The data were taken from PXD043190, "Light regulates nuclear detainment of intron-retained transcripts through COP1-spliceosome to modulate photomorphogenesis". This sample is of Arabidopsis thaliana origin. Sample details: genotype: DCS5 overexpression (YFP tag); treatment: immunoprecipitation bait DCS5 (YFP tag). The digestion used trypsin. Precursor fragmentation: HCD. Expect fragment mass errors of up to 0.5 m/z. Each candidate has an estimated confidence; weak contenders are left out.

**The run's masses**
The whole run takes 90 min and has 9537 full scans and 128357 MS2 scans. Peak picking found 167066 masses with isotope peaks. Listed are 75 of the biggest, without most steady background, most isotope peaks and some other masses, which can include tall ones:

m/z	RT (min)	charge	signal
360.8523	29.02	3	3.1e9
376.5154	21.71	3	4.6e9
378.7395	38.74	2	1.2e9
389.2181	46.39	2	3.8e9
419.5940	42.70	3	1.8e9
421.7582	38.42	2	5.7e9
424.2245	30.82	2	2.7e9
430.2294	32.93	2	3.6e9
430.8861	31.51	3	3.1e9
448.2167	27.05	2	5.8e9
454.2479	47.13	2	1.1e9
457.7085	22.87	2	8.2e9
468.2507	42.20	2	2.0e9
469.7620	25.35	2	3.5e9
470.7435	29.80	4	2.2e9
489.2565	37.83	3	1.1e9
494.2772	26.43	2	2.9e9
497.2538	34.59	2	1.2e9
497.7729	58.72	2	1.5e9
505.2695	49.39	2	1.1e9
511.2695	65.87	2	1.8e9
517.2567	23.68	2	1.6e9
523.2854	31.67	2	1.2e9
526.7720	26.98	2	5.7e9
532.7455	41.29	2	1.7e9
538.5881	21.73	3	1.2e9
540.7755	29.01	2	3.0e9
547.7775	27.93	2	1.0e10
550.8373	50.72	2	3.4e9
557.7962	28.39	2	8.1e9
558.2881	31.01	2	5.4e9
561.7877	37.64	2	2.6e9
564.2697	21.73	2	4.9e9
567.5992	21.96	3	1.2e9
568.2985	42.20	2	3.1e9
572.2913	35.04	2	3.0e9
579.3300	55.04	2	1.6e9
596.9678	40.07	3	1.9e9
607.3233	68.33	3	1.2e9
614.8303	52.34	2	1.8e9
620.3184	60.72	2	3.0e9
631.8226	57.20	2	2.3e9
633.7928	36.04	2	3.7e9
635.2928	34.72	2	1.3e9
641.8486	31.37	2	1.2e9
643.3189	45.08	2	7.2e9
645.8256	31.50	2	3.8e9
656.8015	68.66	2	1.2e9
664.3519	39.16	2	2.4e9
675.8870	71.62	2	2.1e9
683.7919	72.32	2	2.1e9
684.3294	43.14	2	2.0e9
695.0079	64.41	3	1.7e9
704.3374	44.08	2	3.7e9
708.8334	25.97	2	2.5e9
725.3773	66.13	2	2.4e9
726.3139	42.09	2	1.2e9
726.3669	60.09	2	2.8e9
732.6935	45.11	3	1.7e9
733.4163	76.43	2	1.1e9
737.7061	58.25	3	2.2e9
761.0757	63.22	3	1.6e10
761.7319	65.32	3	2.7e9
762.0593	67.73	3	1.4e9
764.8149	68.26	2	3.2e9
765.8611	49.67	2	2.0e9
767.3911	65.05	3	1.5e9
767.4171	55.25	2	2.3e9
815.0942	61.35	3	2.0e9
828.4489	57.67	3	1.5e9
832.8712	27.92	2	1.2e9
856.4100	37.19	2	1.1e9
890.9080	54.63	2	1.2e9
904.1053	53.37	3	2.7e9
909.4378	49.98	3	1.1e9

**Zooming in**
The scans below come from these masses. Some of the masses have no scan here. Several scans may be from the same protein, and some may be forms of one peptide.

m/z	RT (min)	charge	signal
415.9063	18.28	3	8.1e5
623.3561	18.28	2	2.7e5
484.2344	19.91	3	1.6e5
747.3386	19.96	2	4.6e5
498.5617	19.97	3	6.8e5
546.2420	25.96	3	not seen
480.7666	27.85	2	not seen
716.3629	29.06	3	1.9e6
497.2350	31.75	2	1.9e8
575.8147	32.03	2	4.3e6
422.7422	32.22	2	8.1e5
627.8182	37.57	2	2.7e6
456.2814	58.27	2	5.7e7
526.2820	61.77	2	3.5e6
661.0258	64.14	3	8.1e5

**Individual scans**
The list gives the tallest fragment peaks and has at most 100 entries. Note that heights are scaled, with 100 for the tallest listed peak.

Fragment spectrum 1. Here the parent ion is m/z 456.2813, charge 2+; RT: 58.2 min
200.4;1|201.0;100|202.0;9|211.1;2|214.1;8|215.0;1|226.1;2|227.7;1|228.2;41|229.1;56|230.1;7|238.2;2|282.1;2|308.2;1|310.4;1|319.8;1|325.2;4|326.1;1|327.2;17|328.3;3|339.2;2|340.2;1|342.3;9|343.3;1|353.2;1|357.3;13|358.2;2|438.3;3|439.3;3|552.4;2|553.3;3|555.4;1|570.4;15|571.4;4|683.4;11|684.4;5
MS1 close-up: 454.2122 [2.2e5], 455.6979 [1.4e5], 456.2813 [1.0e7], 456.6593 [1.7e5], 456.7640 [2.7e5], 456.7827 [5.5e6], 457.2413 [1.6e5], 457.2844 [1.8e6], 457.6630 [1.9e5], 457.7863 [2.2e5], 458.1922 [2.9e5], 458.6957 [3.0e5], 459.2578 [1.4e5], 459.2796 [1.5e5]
Explained peaks: 201.0 [a(2)]; 229.1 [y(2) or b(2)]; 325.2 [b(3)-17]; 357.3 [y(3)]; 358.2 [y(3) M+1]; 553.3 [y(5)-17]; 570.4 [y(5)]; 571.4 [y(5) M+1]; 683.4 [y(6) or b(6)]
Candidate: DIINVKPL, probability 0.95
Protein: Oxygen-evolving enhancer protein 3-1, chloroplastic (PSBQ1, Q9XFT3)

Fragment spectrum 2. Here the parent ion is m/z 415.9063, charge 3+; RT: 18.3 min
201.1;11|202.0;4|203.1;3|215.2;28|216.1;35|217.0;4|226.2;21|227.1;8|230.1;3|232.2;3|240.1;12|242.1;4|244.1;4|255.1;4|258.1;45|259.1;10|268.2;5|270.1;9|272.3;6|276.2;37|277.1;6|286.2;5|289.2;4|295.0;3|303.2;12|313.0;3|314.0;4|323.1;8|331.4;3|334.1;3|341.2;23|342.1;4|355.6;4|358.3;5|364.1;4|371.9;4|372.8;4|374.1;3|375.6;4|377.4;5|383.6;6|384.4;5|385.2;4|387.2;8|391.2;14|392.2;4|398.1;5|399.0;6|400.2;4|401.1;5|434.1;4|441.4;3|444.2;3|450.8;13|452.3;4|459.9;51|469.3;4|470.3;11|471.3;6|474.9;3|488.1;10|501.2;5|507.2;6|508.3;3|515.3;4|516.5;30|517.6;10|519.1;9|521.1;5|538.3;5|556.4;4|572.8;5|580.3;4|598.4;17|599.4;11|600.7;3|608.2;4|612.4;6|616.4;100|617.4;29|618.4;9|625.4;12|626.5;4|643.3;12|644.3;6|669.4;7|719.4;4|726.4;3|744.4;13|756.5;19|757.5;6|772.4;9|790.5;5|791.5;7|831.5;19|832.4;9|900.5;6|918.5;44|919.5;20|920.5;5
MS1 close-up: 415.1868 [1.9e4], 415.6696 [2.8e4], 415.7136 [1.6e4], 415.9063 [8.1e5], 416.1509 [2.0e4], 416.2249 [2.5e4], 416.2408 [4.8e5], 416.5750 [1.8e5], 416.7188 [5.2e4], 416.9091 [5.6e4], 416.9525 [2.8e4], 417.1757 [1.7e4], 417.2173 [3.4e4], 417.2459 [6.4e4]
Explained peaks: 215.2 [b(2)]; 258.1 [y(2)-18]; 276.2 [y(2)]; 372.8 [y(6)^2+]; 391.2 [y(3)]; 392.2 [y(3) M+1]; 450.8 [y(8)-18^2+]; 459.9 [y(8)^2+]; 516.5 [y(9)^2+]; 572.8 [y(10)^2+]; 598.4 [y(5)-18]; 616.4 [y(5)]; 617.4 [y(5) M+1]; 744.4 [y(6)]; 831.5 [y(7)]; 832.4 [y(7) M+1]; 918.5 [y(8)]; 919.5 [y(8) M+1]
Candidate: TIISSKPKDEK, probability 0.99
Protein: Oxygen-evolving enhancer protein 3-1, chloroplastic (PSBQ1, Q9XFT3)

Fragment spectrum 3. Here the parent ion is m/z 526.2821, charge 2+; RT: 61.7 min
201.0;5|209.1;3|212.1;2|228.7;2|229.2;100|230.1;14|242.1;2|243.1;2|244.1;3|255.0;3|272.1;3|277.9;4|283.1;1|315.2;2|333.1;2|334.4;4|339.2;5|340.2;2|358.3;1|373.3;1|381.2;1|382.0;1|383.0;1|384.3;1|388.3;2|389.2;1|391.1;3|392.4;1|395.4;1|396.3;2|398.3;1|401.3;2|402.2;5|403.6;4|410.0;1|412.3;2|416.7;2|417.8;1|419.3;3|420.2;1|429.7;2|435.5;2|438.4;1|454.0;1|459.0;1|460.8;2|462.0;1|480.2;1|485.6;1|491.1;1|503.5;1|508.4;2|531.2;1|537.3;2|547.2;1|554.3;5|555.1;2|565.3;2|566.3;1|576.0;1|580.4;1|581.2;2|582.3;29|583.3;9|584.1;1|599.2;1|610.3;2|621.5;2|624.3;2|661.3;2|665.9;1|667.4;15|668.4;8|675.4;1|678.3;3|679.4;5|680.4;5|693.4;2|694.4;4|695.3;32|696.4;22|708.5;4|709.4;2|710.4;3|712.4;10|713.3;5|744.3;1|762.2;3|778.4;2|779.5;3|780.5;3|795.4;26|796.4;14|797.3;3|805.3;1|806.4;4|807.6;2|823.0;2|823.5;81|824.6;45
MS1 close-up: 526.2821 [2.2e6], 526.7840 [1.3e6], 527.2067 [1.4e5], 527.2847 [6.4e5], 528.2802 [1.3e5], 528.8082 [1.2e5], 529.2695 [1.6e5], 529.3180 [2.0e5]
Explained peaks: 229.2 [y(2)]; 244.1 [a(2)]; 255.0 [b(2)-17]; 272.1 [b(2)]; 391.1 [a(3)]; 402.2 [b(3)-17]; 419.3 [b(3)]; 565.3 [b(4)-17]; 582.3 [b(4)]; 583.3 [b(4) M+1]; 667.4 [a(5)]; 678.3 [b(5)-17]; 695.3 [b(5)]; 795.4 [a(6)]; 806.4 [b(6)-17]; 823.5 [b(6)]; 824.6 [b(6) M+1]
Candidate: DRFYIQPL, probability 0.50 / DRFYLQPL, probability 0.50
Leucine and isoleucine cannot be told apart here.
Protein: Oxygen-evolving enhancer protein 3-1, chloroplastic (PSBQ1, Q9XFT3) (or a close relative)

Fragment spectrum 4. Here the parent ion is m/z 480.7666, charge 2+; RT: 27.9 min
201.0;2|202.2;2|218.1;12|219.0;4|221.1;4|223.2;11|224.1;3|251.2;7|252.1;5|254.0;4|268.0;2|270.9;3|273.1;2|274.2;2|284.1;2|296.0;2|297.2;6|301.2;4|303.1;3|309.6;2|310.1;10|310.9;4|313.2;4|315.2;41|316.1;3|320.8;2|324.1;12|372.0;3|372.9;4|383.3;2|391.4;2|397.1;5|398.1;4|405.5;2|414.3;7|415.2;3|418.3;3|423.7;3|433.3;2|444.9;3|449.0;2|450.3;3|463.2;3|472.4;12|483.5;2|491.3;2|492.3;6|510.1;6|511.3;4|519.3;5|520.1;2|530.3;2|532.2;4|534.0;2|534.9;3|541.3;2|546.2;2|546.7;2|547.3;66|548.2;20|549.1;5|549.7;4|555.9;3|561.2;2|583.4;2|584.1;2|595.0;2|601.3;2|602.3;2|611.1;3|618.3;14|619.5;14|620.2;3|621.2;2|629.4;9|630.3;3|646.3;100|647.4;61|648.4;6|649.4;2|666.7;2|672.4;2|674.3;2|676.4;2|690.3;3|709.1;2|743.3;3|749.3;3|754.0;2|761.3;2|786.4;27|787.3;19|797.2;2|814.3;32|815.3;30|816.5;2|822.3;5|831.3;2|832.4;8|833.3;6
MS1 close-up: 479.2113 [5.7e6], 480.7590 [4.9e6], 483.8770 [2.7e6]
Explained peaks: 218.1 [y(2)]; 254.0 [b(2)-17]; 297.2 [y(3)-18]; 315.2 [y(3)]; 414.3 [y(4)]; 415.2 [y(4) M+1]; 418.3 [b(3)]; 530.3 [b(4)-17]; 547.3 [b(4)]; 548.2 [b(4) M+1]; 618.3 [a(5)]; 646.3 [b(5)]; 672.4 [y(6)-18]; 690.3 [y(6)]; 743.3 [b(6)]; 786.4 [a(7)]; 814.3 [b(7)]
Candidate: NRFEVPAK, probability 0.99
Protein: 1,4-alpha-glucan-branching enzyme 3, chloroplastic/amyloplastic (SBE3, D2WL32)

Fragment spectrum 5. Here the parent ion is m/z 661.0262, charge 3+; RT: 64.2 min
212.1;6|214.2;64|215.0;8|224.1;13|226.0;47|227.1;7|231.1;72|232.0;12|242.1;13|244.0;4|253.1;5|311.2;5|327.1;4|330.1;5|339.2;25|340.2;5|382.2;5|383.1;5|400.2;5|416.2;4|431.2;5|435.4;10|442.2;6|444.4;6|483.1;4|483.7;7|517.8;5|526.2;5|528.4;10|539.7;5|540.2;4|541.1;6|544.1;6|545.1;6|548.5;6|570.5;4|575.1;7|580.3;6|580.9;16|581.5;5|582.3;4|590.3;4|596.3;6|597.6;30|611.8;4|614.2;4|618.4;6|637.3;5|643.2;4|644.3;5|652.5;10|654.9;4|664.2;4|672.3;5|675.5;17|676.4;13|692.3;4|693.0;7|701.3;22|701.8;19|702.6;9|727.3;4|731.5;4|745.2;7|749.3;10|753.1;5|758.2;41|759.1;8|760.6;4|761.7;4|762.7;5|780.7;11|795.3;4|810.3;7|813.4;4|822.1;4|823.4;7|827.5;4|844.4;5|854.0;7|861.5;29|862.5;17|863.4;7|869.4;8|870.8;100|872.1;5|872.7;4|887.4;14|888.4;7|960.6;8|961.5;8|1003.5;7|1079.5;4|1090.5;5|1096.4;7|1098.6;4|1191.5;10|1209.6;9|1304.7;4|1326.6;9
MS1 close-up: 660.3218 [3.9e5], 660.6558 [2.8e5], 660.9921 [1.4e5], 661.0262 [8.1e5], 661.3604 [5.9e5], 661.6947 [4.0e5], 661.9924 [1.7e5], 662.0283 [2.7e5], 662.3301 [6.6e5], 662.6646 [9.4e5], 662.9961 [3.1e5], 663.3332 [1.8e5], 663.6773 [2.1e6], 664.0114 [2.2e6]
Explained peaks: 214.2 [a(2)]; 224.1 [b(2)-18]; 226.0 [y(2)-18]; 242.1 [b(2)]; 339.2 [b(3)]; 400.2 [y(3)]; 528.4 [y(4)]; 580.3 [b(5)]; 580.9 [y(14)^3+]; 675.5 [y(5)]; 701.3 [y(11)^2+]; 758.2 [y(12)^2+]; 822.1 [y(13)^2+]; 861.5 [y(6)]; 862.5 [y(6) M+1]; 869.4 [b(14)^2+]; 870.8 [y(14)^2+]; 960.6 [y(7)]; 1304.7 [y(10)]
Candidate: QIPQLPNTEVWFQRPK, probability 0.99
Protein: ATP phosphoribosyltransferase 1, chloroplastic (HISN1A, Q9S762) (or a close relative)

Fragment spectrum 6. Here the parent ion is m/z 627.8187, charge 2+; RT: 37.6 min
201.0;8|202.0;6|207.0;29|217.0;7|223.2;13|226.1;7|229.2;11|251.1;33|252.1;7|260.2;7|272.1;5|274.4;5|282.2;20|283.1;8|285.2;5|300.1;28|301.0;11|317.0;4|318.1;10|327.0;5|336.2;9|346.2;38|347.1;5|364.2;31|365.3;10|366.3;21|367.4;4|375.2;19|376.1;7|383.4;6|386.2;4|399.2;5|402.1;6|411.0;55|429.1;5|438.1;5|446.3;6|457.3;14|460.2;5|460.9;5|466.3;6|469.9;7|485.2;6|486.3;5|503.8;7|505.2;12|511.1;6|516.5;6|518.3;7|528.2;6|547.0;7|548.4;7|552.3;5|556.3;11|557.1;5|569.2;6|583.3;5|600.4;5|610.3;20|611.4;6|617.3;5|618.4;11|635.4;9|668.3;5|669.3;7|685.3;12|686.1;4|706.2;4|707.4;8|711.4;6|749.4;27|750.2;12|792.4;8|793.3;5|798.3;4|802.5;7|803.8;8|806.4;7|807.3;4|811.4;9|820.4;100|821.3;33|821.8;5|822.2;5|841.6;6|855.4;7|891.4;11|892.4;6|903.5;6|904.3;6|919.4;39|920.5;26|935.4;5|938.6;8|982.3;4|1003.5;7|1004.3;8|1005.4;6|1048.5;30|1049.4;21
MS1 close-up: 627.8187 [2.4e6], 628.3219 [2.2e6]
Explained peaks: 207.0 [y(2)]; 223.2 [a(2)]; 251.1 [b(2)]; 318.1 [y(3)-18]; 336.2 [a(3)]; 346.2 [b(3)-18]; 364.2 [b(3)]; 365.3 [b(3) M+1]; 375.2 [b(7)^2+]; 411.0 [b(8)^2+]; 548.4 [b(5)]; 617.3 [b(6)-18]; 635.4 [b(6)]; 707.4 [y(7)]; 749.4 [b(7)]; 750.2 [b(7) M+1]; 802.5 [b(8)-18]; 820.4 [b(8)]; 821.3 [b(8) M+1]; 891.4 [y(9)]; 892.4 [y(9) M+1]; 919.4 [b(9)]; 920.5 [b(9) M+1]; 1048.5 [b(10)]; 1049.4 [b(10) M+1]
Candidate: HLIPSSNAVEST, probability 0.99
Protein: 14-3-3-like protein GF14 epsilon (GRF10, P48347)

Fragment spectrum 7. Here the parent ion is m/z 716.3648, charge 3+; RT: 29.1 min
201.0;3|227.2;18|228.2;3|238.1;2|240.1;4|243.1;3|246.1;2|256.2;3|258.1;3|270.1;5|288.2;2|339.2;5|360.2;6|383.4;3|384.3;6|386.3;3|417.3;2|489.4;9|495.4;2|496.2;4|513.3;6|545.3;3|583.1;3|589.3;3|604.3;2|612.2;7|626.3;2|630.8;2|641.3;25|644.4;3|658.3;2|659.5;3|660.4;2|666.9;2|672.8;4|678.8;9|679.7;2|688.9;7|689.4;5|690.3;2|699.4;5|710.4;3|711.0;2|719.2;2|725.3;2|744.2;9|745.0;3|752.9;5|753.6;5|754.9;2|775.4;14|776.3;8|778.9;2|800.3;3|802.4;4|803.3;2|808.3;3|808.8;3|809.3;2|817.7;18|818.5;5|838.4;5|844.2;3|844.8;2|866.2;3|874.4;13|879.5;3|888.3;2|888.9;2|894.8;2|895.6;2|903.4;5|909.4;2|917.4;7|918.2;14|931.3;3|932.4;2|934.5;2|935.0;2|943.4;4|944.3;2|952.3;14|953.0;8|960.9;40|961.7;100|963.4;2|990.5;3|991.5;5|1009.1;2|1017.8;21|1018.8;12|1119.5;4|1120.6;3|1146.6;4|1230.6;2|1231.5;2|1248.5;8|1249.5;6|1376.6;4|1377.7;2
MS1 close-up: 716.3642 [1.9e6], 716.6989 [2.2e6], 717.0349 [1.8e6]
Explained peaks: 227.2 [b(2)]; 246.1 [y(2)]; 360.2 [y(3)]; 489.4 [y(4)]; 604.3 [y(5)]; 641.3 [y(17)^3+]; 678.8 [y(18)^3+ or b(12)-17^2+]; 688.9 [y(12)^2+]; 744.2 [y(13)-18^2+ or y(13)-17^2+]; 752.9 [y(13)^2+]; 775.4 [y(7)]; 776.3 [y(7) M+1]; 817.7 [y(14)^2+]; 874.4 [y(15)^2+]; 903.4 [y(8)]; 917.4 [y(16)^2+]; 952.3 [y(17)-18^2+ or y(17)-17^2+]; 960.9 [y(17)^2+]; 990.5 [y(9)]; 1017.8 [y(18)^2+]; 1119.5 [y(10)]; 1120.6 [y(10) M+1]; 1248.5 [y(11)]; 1249.5 [y(11) M+1]; 1376.6 [y(12)]; 1377.7 [y(12) M+1]
Candidate: ILSSIEQKEESKGNDENVK, probability 0.99
Protein: 14-3-3-like protein GF14 epsilon (GRF10, P48347)

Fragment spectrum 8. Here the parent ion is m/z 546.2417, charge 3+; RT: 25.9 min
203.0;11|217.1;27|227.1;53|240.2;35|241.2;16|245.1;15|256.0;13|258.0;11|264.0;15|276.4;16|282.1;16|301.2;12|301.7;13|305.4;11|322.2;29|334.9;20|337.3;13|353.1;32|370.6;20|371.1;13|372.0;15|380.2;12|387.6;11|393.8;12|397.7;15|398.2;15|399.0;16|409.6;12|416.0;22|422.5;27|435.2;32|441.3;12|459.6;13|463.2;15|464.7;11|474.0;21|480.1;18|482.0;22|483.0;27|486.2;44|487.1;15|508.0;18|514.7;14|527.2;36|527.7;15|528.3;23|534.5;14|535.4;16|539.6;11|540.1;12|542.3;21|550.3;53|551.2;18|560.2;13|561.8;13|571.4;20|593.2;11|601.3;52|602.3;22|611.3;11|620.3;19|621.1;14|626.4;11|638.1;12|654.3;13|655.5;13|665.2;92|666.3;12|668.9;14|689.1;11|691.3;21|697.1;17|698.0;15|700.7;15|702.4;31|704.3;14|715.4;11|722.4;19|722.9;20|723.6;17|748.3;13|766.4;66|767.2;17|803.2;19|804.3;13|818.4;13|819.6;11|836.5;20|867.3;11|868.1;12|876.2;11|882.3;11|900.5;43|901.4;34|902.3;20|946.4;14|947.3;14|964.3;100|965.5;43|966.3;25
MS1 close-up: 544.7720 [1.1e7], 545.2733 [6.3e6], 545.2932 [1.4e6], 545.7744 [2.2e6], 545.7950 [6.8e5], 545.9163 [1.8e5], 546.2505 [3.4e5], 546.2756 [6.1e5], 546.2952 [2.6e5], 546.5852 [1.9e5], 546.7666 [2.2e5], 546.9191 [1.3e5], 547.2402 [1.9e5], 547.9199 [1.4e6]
Explained peaks: 217.1 [a(2)]; 227.1 [b(2)-18]; 245.1 [b(2)]; 322.2 [y(2)]; 416.0 [b(4)]; 435.2 [y(3)]; 483.0 [y(8)^2+]; 527.2 [b(5)-18]; 550.3 [y(4)]; 551.2 [y(4) M+1]; 611.3 [y(10)^2+]; 665.2 [y(5)]; 666.3 [y(5) M+1]; 697.1 [y(12)^2+]; 766.4 [y(6)]; 767.2 [y(6) M+1]; 867.3 [y(7)]; 964.3 [y(8)]; 965.5 [y(8) M+1]
Candidate: EDGNEKPTTDDLM(ox)R, probability 0.99
Protein: isocitrate dehydrogenase (NADP(+)) (AT9943_LOCUS3897, A0A7G2E0U0)

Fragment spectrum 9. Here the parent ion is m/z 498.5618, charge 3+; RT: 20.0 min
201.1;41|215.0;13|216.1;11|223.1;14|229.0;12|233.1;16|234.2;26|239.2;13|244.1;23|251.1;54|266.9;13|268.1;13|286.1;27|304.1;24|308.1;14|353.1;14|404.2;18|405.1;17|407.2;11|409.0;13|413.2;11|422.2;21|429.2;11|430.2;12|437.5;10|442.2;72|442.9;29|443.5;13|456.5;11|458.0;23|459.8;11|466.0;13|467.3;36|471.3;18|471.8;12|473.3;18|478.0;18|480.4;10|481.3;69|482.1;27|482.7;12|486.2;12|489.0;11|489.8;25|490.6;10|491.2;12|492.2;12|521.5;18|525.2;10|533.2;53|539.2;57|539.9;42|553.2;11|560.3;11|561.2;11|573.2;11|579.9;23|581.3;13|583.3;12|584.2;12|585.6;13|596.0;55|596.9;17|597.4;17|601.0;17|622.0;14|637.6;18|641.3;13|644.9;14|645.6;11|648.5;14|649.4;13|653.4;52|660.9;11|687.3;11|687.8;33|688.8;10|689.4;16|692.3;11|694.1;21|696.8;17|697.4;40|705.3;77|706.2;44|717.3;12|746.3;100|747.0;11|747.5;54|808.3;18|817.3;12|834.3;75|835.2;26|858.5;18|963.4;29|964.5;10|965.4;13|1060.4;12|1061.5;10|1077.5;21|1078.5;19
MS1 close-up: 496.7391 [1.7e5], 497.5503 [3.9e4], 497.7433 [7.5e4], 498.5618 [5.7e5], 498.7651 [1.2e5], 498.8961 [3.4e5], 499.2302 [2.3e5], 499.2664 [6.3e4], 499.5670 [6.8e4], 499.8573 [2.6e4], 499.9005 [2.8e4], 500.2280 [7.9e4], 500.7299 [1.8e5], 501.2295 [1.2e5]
Explained peaks: 304.1 [b(3)]; 353.1 [y(6)^2+]; 404.2 [y(3)]; 481.3 [b(9)^2+]; 533.2 [y(4)]; 539.2 [y(9)^2+]; 596.0 [y(10)^2+]; 653.4 [y(11)^2+]; 696.8 [y(12)^2+]; 705.3 [y(6)]; 706.2 [y(6) M+1]; 834.3 [y(7)]; 835.2 [y(7) M+1]; 963.4 [y(8)]; 964.5 [y(8) M+1]; 1077.5 [y(9)]
Candidate: TSDLNEEGDERTK, probability 0.99
Protein: 14-3-3-like protein GF14 epsilon (GRF10, P48347)

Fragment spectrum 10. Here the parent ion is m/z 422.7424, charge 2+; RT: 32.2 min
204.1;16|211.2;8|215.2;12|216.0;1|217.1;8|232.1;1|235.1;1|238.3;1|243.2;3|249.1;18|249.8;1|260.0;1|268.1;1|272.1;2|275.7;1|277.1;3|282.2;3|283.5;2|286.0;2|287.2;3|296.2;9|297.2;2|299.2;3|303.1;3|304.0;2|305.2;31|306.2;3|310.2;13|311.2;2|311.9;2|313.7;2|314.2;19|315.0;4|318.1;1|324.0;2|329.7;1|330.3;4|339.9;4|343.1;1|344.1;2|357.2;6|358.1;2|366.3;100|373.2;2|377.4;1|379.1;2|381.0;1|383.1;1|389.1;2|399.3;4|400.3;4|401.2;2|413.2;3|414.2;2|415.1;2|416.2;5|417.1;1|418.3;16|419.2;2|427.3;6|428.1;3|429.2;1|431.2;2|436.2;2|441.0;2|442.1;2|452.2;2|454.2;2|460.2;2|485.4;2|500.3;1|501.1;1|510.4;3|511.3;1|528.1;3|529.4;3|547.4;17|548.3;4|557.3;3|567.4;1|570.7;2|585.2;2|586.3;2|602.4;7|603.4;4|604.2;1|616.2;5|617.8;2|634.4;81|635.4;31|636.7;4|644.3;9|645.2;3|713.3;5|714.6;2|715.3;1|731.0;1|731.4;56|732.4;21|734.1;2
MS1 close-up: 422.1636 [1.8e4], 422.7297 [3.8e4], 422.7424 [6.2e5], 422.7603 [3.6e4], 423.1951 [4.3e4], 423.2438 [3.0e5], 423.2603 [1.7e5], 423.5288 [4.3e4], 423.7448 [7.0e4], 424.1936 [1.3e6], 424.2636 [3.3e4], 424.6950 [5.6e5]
Explained peaks: 204.1 [y(2)]; 211.2 [b(2)]; 287.2 [y(3)-18]; 305.2 [y(3)]; 366.3 [y(7)^2+]; 418.3 [y(4)]; 419.2 [y(4) M+1]; 427.3 [b(4)]; 547.4 [y(5)]; 548.3 [y(5) M+1]; 634.4 [y(6)]; 635.4 [y(6) M+1]; 731.4 [y(7)]; 732.4 [y(7) M+1]
Candidate: LPSEITGK, probability 0.99
Protein: Nuclear pore complex protein NUP62 (NUP62, Q8L7F7)

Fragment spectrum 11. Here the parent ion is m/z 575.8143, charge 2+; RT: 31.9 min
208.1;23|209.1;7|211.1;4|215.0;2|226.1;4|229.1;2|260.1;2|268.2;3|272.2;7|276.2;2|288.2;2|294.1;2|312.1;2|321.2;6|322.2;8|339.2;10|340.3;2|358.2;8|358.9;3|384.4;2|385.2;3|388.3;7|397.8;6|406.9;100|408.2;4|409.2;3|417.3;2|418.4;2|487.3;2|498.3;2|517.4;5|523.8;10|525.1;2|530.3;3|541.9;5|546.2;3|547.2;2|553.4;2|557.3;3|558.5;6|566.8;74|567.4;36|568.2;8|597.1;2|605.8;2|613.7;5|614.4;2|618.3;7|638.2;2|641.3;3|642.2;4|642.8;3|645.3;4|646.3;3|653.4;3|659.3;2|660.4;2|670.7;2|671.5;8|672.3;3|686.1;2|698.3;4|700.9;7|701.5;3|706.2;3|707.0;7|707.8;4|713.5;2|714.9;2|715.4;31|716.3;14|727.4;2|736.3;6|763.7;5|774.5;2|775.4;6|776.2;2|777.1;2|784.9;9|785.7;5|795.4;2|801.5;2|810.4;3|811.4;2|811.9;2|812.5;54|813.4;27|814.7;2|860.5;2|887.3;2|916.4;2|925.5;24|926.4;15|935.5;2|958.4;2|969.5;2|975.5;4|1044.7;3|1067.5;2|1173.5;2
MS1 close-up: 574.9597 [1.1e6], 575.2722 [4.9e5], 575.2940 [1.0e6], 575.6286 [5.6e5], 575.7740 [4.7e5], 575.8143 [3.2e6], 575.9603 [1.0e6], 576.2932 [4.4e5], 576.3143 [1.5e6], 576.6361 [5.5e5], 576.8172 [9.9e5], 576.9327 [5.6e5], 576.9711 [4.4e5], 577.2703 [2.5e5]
Explained peaks: 208.1 [b(2)-18]; 226.1 [b(2)]; 321.2 [b(3)-18]; 322.2 [b(3)-17]; 339.2 [b(3)]; 358.2 [y(7)^2+]; 388.3 [y(4)]; 406.9 [y(8)^2+]; 566.8 [prec-18^2+]; 618.3 [y(6)]; 715.4 [y(7)]; 716.3 [y(7) M+1]; 795.4 [y(8)-17]; 812.5 [y(8)]; 813.4 [y(8) M+1]; 925.5 [y(9)]; 926.4 [y(9) M+1]
Candidate: QPLPPTEAAAR, probability 0.99
Protein: Oxygen-evolving enhancer protein 3-1, chloroplastic (PSBQ1, Q9XFT3)

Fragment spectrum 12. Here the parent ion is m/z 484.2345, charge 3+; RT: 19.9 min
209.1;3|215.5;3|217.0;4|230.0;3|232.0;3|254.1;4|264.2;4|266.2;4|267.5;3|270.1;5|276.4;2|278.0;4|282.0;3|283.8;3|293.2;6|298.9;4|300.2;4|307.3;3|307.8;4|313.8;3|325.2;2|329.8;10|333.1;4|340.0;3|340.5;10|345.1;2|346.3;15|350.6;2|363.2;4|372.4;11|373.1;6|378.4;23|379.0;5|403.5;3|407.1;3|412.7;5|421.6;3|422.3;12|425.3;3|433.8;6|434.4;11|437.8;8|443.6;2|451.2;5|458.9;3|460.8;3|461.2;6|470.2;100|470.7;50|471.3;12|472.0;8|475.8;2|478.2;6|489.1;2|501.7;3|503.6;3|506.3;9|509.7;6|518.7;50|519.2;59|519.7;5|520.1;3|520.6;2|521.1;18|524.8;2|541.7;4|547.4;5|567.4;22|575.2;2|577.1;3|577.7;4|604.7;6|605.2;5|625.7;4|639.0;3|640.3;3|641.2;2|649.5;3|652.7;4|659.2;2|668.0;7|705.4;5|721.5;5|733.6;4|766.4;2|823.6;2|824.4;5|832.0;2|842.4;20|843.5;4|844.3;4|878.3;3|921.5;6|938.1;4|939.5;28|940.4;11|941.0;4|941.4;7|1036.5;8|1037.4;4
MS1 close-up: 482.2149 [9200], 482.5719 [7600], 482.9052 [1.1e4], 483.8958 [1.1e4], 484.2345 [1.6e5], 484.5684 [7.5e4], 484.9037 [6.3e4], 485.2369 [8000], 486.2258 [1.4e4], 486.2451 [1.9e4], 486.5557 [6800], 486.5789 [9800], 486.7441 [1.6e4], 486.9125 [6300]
Explained peaks: 217.0 [b(2)]; 329.8 [y(6)^2+]; 346.3 [y(10)^3+ or y(3)-17]; 363.2 [y(3)]; 434.4 [y(4)]; 470.2 [y(9)^2+]; 519.2 [y(10)^2+]; 521.1 [y(5)]; 567.4 [y(11)^2+]; 842.4 [y(8)]; 843.5 [y(8) M+1]; 939.5 [y(9)]; 940.4 [y(9) M+1]; 1036.5 [y(10)]; 1037.4 [y(10) M+1]
Candidate: ESTPPPPSHSATSR, probability 0.99
Protein: Uncharacterized protein At2g25800 (At2g25800, O82317)

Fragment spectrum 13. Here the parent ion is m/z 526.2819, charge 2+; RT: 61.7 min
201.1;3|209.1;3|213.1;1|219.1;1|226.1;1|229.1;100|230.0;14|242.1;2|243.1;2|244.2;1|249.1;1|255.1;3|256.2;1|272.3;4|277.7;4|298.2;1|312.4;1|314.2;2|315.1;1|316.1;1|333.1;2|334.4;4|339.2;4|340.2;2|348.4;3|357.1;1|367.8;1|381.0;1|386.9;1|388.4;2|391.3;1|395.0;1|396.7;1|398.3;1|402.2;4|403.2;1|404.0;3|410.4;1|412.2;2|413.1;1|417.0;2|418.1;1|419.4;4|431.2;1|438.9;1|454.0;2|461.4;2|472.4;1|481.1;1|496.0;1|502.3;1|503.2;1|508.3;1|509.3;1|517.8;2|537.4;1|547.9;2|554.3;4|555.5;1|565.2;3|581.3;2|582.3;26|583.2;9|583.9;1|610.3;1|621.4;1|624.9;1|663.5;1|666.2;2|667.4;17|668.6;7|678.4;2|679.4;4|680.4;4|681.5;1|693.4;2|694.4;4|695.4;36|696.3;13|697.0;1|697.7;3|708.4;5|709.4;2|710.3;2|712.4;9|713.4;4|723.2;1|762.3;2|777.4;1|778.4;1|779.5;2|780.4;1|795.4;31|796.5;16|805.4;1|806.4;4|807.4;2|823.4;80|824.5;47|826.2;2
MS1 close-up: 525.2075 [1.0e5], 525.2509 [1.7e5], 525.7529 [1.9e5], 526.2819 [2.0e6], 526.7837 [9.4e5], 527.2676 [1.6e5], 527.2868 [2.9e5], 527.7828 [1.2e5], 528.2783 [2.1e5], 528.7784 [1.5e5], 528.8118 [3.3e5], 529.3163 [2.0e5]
Explained peaks: 229.1 [y(2)]; 255.1 [b(2)-17]; 272.3 [b(2)]; 339.2 [y(3)-18]; 402.2 [b(3)-17]; 403.2 [b(3)-17 M+1]; 419.4 [b(3)]; 554.3 [a(4)]; 565.2 [b(4)-17]; 582.3 [b(4)]; 583.2 [b(4) M+1]; 667.4 [a(5)]; 695.4 [b(5)]; 696.3 [b(5) M+1]; 795.4 [a(6)]; 806.4 [b(6)-17]; 807.4 [b(6)-17 M+1]; 823.4 [b(6)]; 824.5 [b(6) M+1]
Candidate: DRFYIQPL, probability 0.45 / DRFYLQPL, probability 0.45
Leucine and isoleucine cannot be told apart here.
Protein: Oxygen-evolving enhancer protein 3-1, chloroplastic (PSBQ1, Q9XFT3) (or a close relative)

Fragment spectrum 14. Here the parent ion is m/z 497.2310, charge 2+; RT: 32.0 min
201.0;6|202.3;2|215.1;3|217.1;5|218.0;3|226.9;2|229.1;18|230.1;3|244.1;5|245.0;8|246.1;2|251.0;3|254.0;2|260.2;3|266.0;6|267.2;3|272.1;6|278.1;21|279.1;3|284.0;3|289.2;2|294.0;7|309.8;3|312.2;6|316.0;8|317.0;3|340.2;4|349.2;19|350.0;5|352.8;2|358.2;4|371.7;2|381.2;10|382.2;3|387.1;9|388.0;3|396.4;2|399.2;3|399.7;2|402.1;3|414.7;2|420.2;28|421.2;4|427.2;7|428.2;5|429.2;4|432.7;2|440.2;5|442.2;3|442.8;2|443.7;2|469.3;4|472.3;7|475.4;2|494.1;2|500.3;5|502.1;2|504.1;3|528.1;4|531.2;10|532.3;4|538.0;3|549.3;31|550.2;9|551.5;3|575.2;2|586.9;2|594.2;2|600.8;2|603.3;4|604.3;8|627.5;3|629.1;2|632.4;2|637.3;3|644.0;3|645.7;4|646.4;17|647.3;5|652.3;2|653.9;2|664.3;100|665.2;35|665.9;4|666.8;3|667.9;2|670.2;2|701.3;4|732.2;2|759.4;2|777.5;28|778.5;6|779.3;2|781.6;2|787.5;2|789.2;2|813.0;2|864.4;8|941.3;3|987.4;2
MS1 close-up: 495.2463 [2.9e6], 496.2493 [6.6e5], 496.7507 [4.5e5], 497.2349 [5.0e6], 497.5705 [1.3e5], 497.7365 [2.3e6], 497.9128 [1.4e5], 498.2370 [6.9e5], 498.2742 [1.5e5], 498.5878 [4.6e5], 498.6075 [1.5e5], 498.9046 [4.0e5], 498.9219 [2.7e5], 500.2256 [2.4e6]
Explained peaks: 217.1 [b(2)]; 278.1 [y(2)]; 349.2 [y(3)]; 420.2 [y(4)]; 421.2 [y(4) M+1]; 427.2 [b(4)-18]; 531.2 [y(5)-18]; 549.3 [y(5)]; 550.2 [y(5) M+1]; 664.3 [y(6)]; 665.2 [y(6) M+1]; 759.4 [y(7)-18]; 777.5 [y(7)]; 778.5 [y(7) M+1]; 864.4 [y(8)]
Candidate: ESLDEAAMK, probability 0.99
Protein: Transcriptional corepressor LEUNIG (LUG, Q9FUY2)

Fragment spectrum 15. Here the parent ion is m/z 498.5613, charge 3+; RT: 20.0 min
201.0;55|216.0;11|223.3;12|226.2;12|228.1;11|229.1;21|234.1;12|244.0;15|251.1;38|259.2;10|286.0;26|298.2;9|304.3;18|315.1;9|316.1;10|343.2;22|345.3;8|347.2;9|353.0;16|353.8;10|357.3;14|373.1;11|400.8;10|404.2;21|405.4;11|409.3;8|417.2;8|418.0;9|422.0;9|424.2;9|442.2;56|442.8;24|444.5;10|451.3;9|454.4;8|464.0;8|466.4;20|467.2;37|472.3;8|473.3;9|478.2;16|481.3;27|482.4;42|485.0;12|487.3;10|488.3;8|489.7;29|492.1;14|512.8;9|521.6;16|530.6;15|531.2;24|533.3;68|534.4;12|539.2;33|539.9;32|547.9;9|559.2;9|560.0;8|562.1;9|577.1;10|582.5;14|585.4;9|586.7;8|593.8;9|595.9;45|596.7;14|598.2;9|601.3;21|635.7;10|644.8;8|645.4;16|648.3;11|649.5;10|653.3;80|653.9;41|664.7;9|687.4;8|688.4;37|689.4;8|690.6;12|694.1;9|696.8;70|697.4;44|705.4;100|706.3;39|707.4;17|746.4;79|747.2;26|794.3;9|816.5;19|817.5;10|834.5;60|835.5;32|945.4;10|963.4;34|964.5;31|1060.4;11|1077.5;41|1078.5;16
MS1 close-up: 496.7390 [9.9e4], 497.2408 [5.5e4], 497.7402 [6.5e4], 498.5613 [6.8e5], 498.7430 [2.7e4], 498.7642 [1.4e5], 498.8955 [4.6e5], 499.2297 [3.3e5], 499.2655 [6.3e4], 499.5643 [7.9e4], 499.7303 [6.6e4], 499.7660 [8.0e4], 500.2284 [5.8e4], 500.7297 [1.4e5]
Same precursor as scan 9 and at about the same time. Recurring here: that scan's y(6), y(7), y(8), y(9), y(9)^2+, y(10)^2+, y(11)^2+ and y(12)^2+.
Explained peaks: 404.2 [y(3)]; 417.2 [b(4)]; 481.3 [b(9)^2+]; 482.4 [y(8)^2+]; 531.2 [b(5)]; 533.3 [y(4)]; 534.4 [y(4) M+1]; 539.2 [y(9)^2+]; 595.9 [y(10)^2+]; 648.3 [y(5)]; 653.3 [y(11)^2+]; 696.8 [y(12)^2+]; 705.4 [y(6)]; 706.3 [y(6) M+1]; 834.5 [y(7)]; 835.5 [y(7) M+1]; 963.4 [y(8)]; 1077.5 [y(9)]; 1078.5 [y(9) M+1]
Candidate: TSDLNEEGDERTK, probability 0.99
Protein: 14-3-3-like protein GF14 epsilon (GRF10, P48347)

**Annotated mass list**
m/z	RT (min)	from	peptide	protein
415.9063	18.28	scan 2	TIISSKPKDEK	PSBQ1
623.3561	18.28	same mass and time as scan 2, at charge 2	TIISSKPKDEK	PSBQ1
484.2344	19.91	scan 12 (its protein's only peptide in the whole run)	ESTPPPPSHSATSR	Uncharacterized protein At2g25800 (O82317) (rests on one peptide)
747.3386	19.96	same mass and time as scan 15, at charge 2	TSDLNEEGDERTK	GRF10
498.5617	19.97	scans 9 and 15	TSDLNEEGDERTK	GRF10
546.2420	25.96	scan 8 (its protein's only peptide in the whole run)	EDGNEKPTTDDLM(ox)R	isocitrate dehydrogenase (NADP(+)) (A0A7G2E0U0) (rests on one peptide)
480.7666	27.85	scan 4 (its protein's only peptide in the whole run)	NRFEVPAK	SBE3 (rests on one peptide)
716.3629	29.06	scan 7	ILSSIEQKEESKGNDENVK	GRF10
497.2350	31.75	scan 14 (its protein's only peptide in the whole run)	ESLDEAAMK	LUG (rests on one peptide)
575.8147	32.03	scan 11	QPLPPTEAAAR	PSBQ1
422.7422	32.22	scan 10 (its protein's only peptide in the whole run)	LPSEITGK	NUP62 (rests on one peptide)
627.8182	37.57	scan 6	HLIPSSNAVEST	GRF10
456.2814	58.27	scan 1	DIINVKPL	PSBQ1
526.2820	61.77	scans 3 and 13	DRFYIQPL (I or L uncertain)	PSBQ1 (or a close relative)
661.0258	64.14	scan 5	QIPQLPNTEVWFQRPK	HISN1A (or a close relative)

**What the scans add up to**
- Scans 1, 2, 3, 11 and 13: 4 peptides of Oxygen-evolving enhancer protein 3-1, chloroplastic (PSBQ1, Q9XFT3). These scans cover residues 111-126, 133-140 and 166-176 of its 224 residues. 1 of the peptides could also come from a close relative.
- Scans 6, 7, 9 and 15: 3 peptides of 14-3-3-like protein GF14 epsilon (GRF10, P48347). These scans cover residues 63-81, 108-119 and 233-245 of its 254 residues.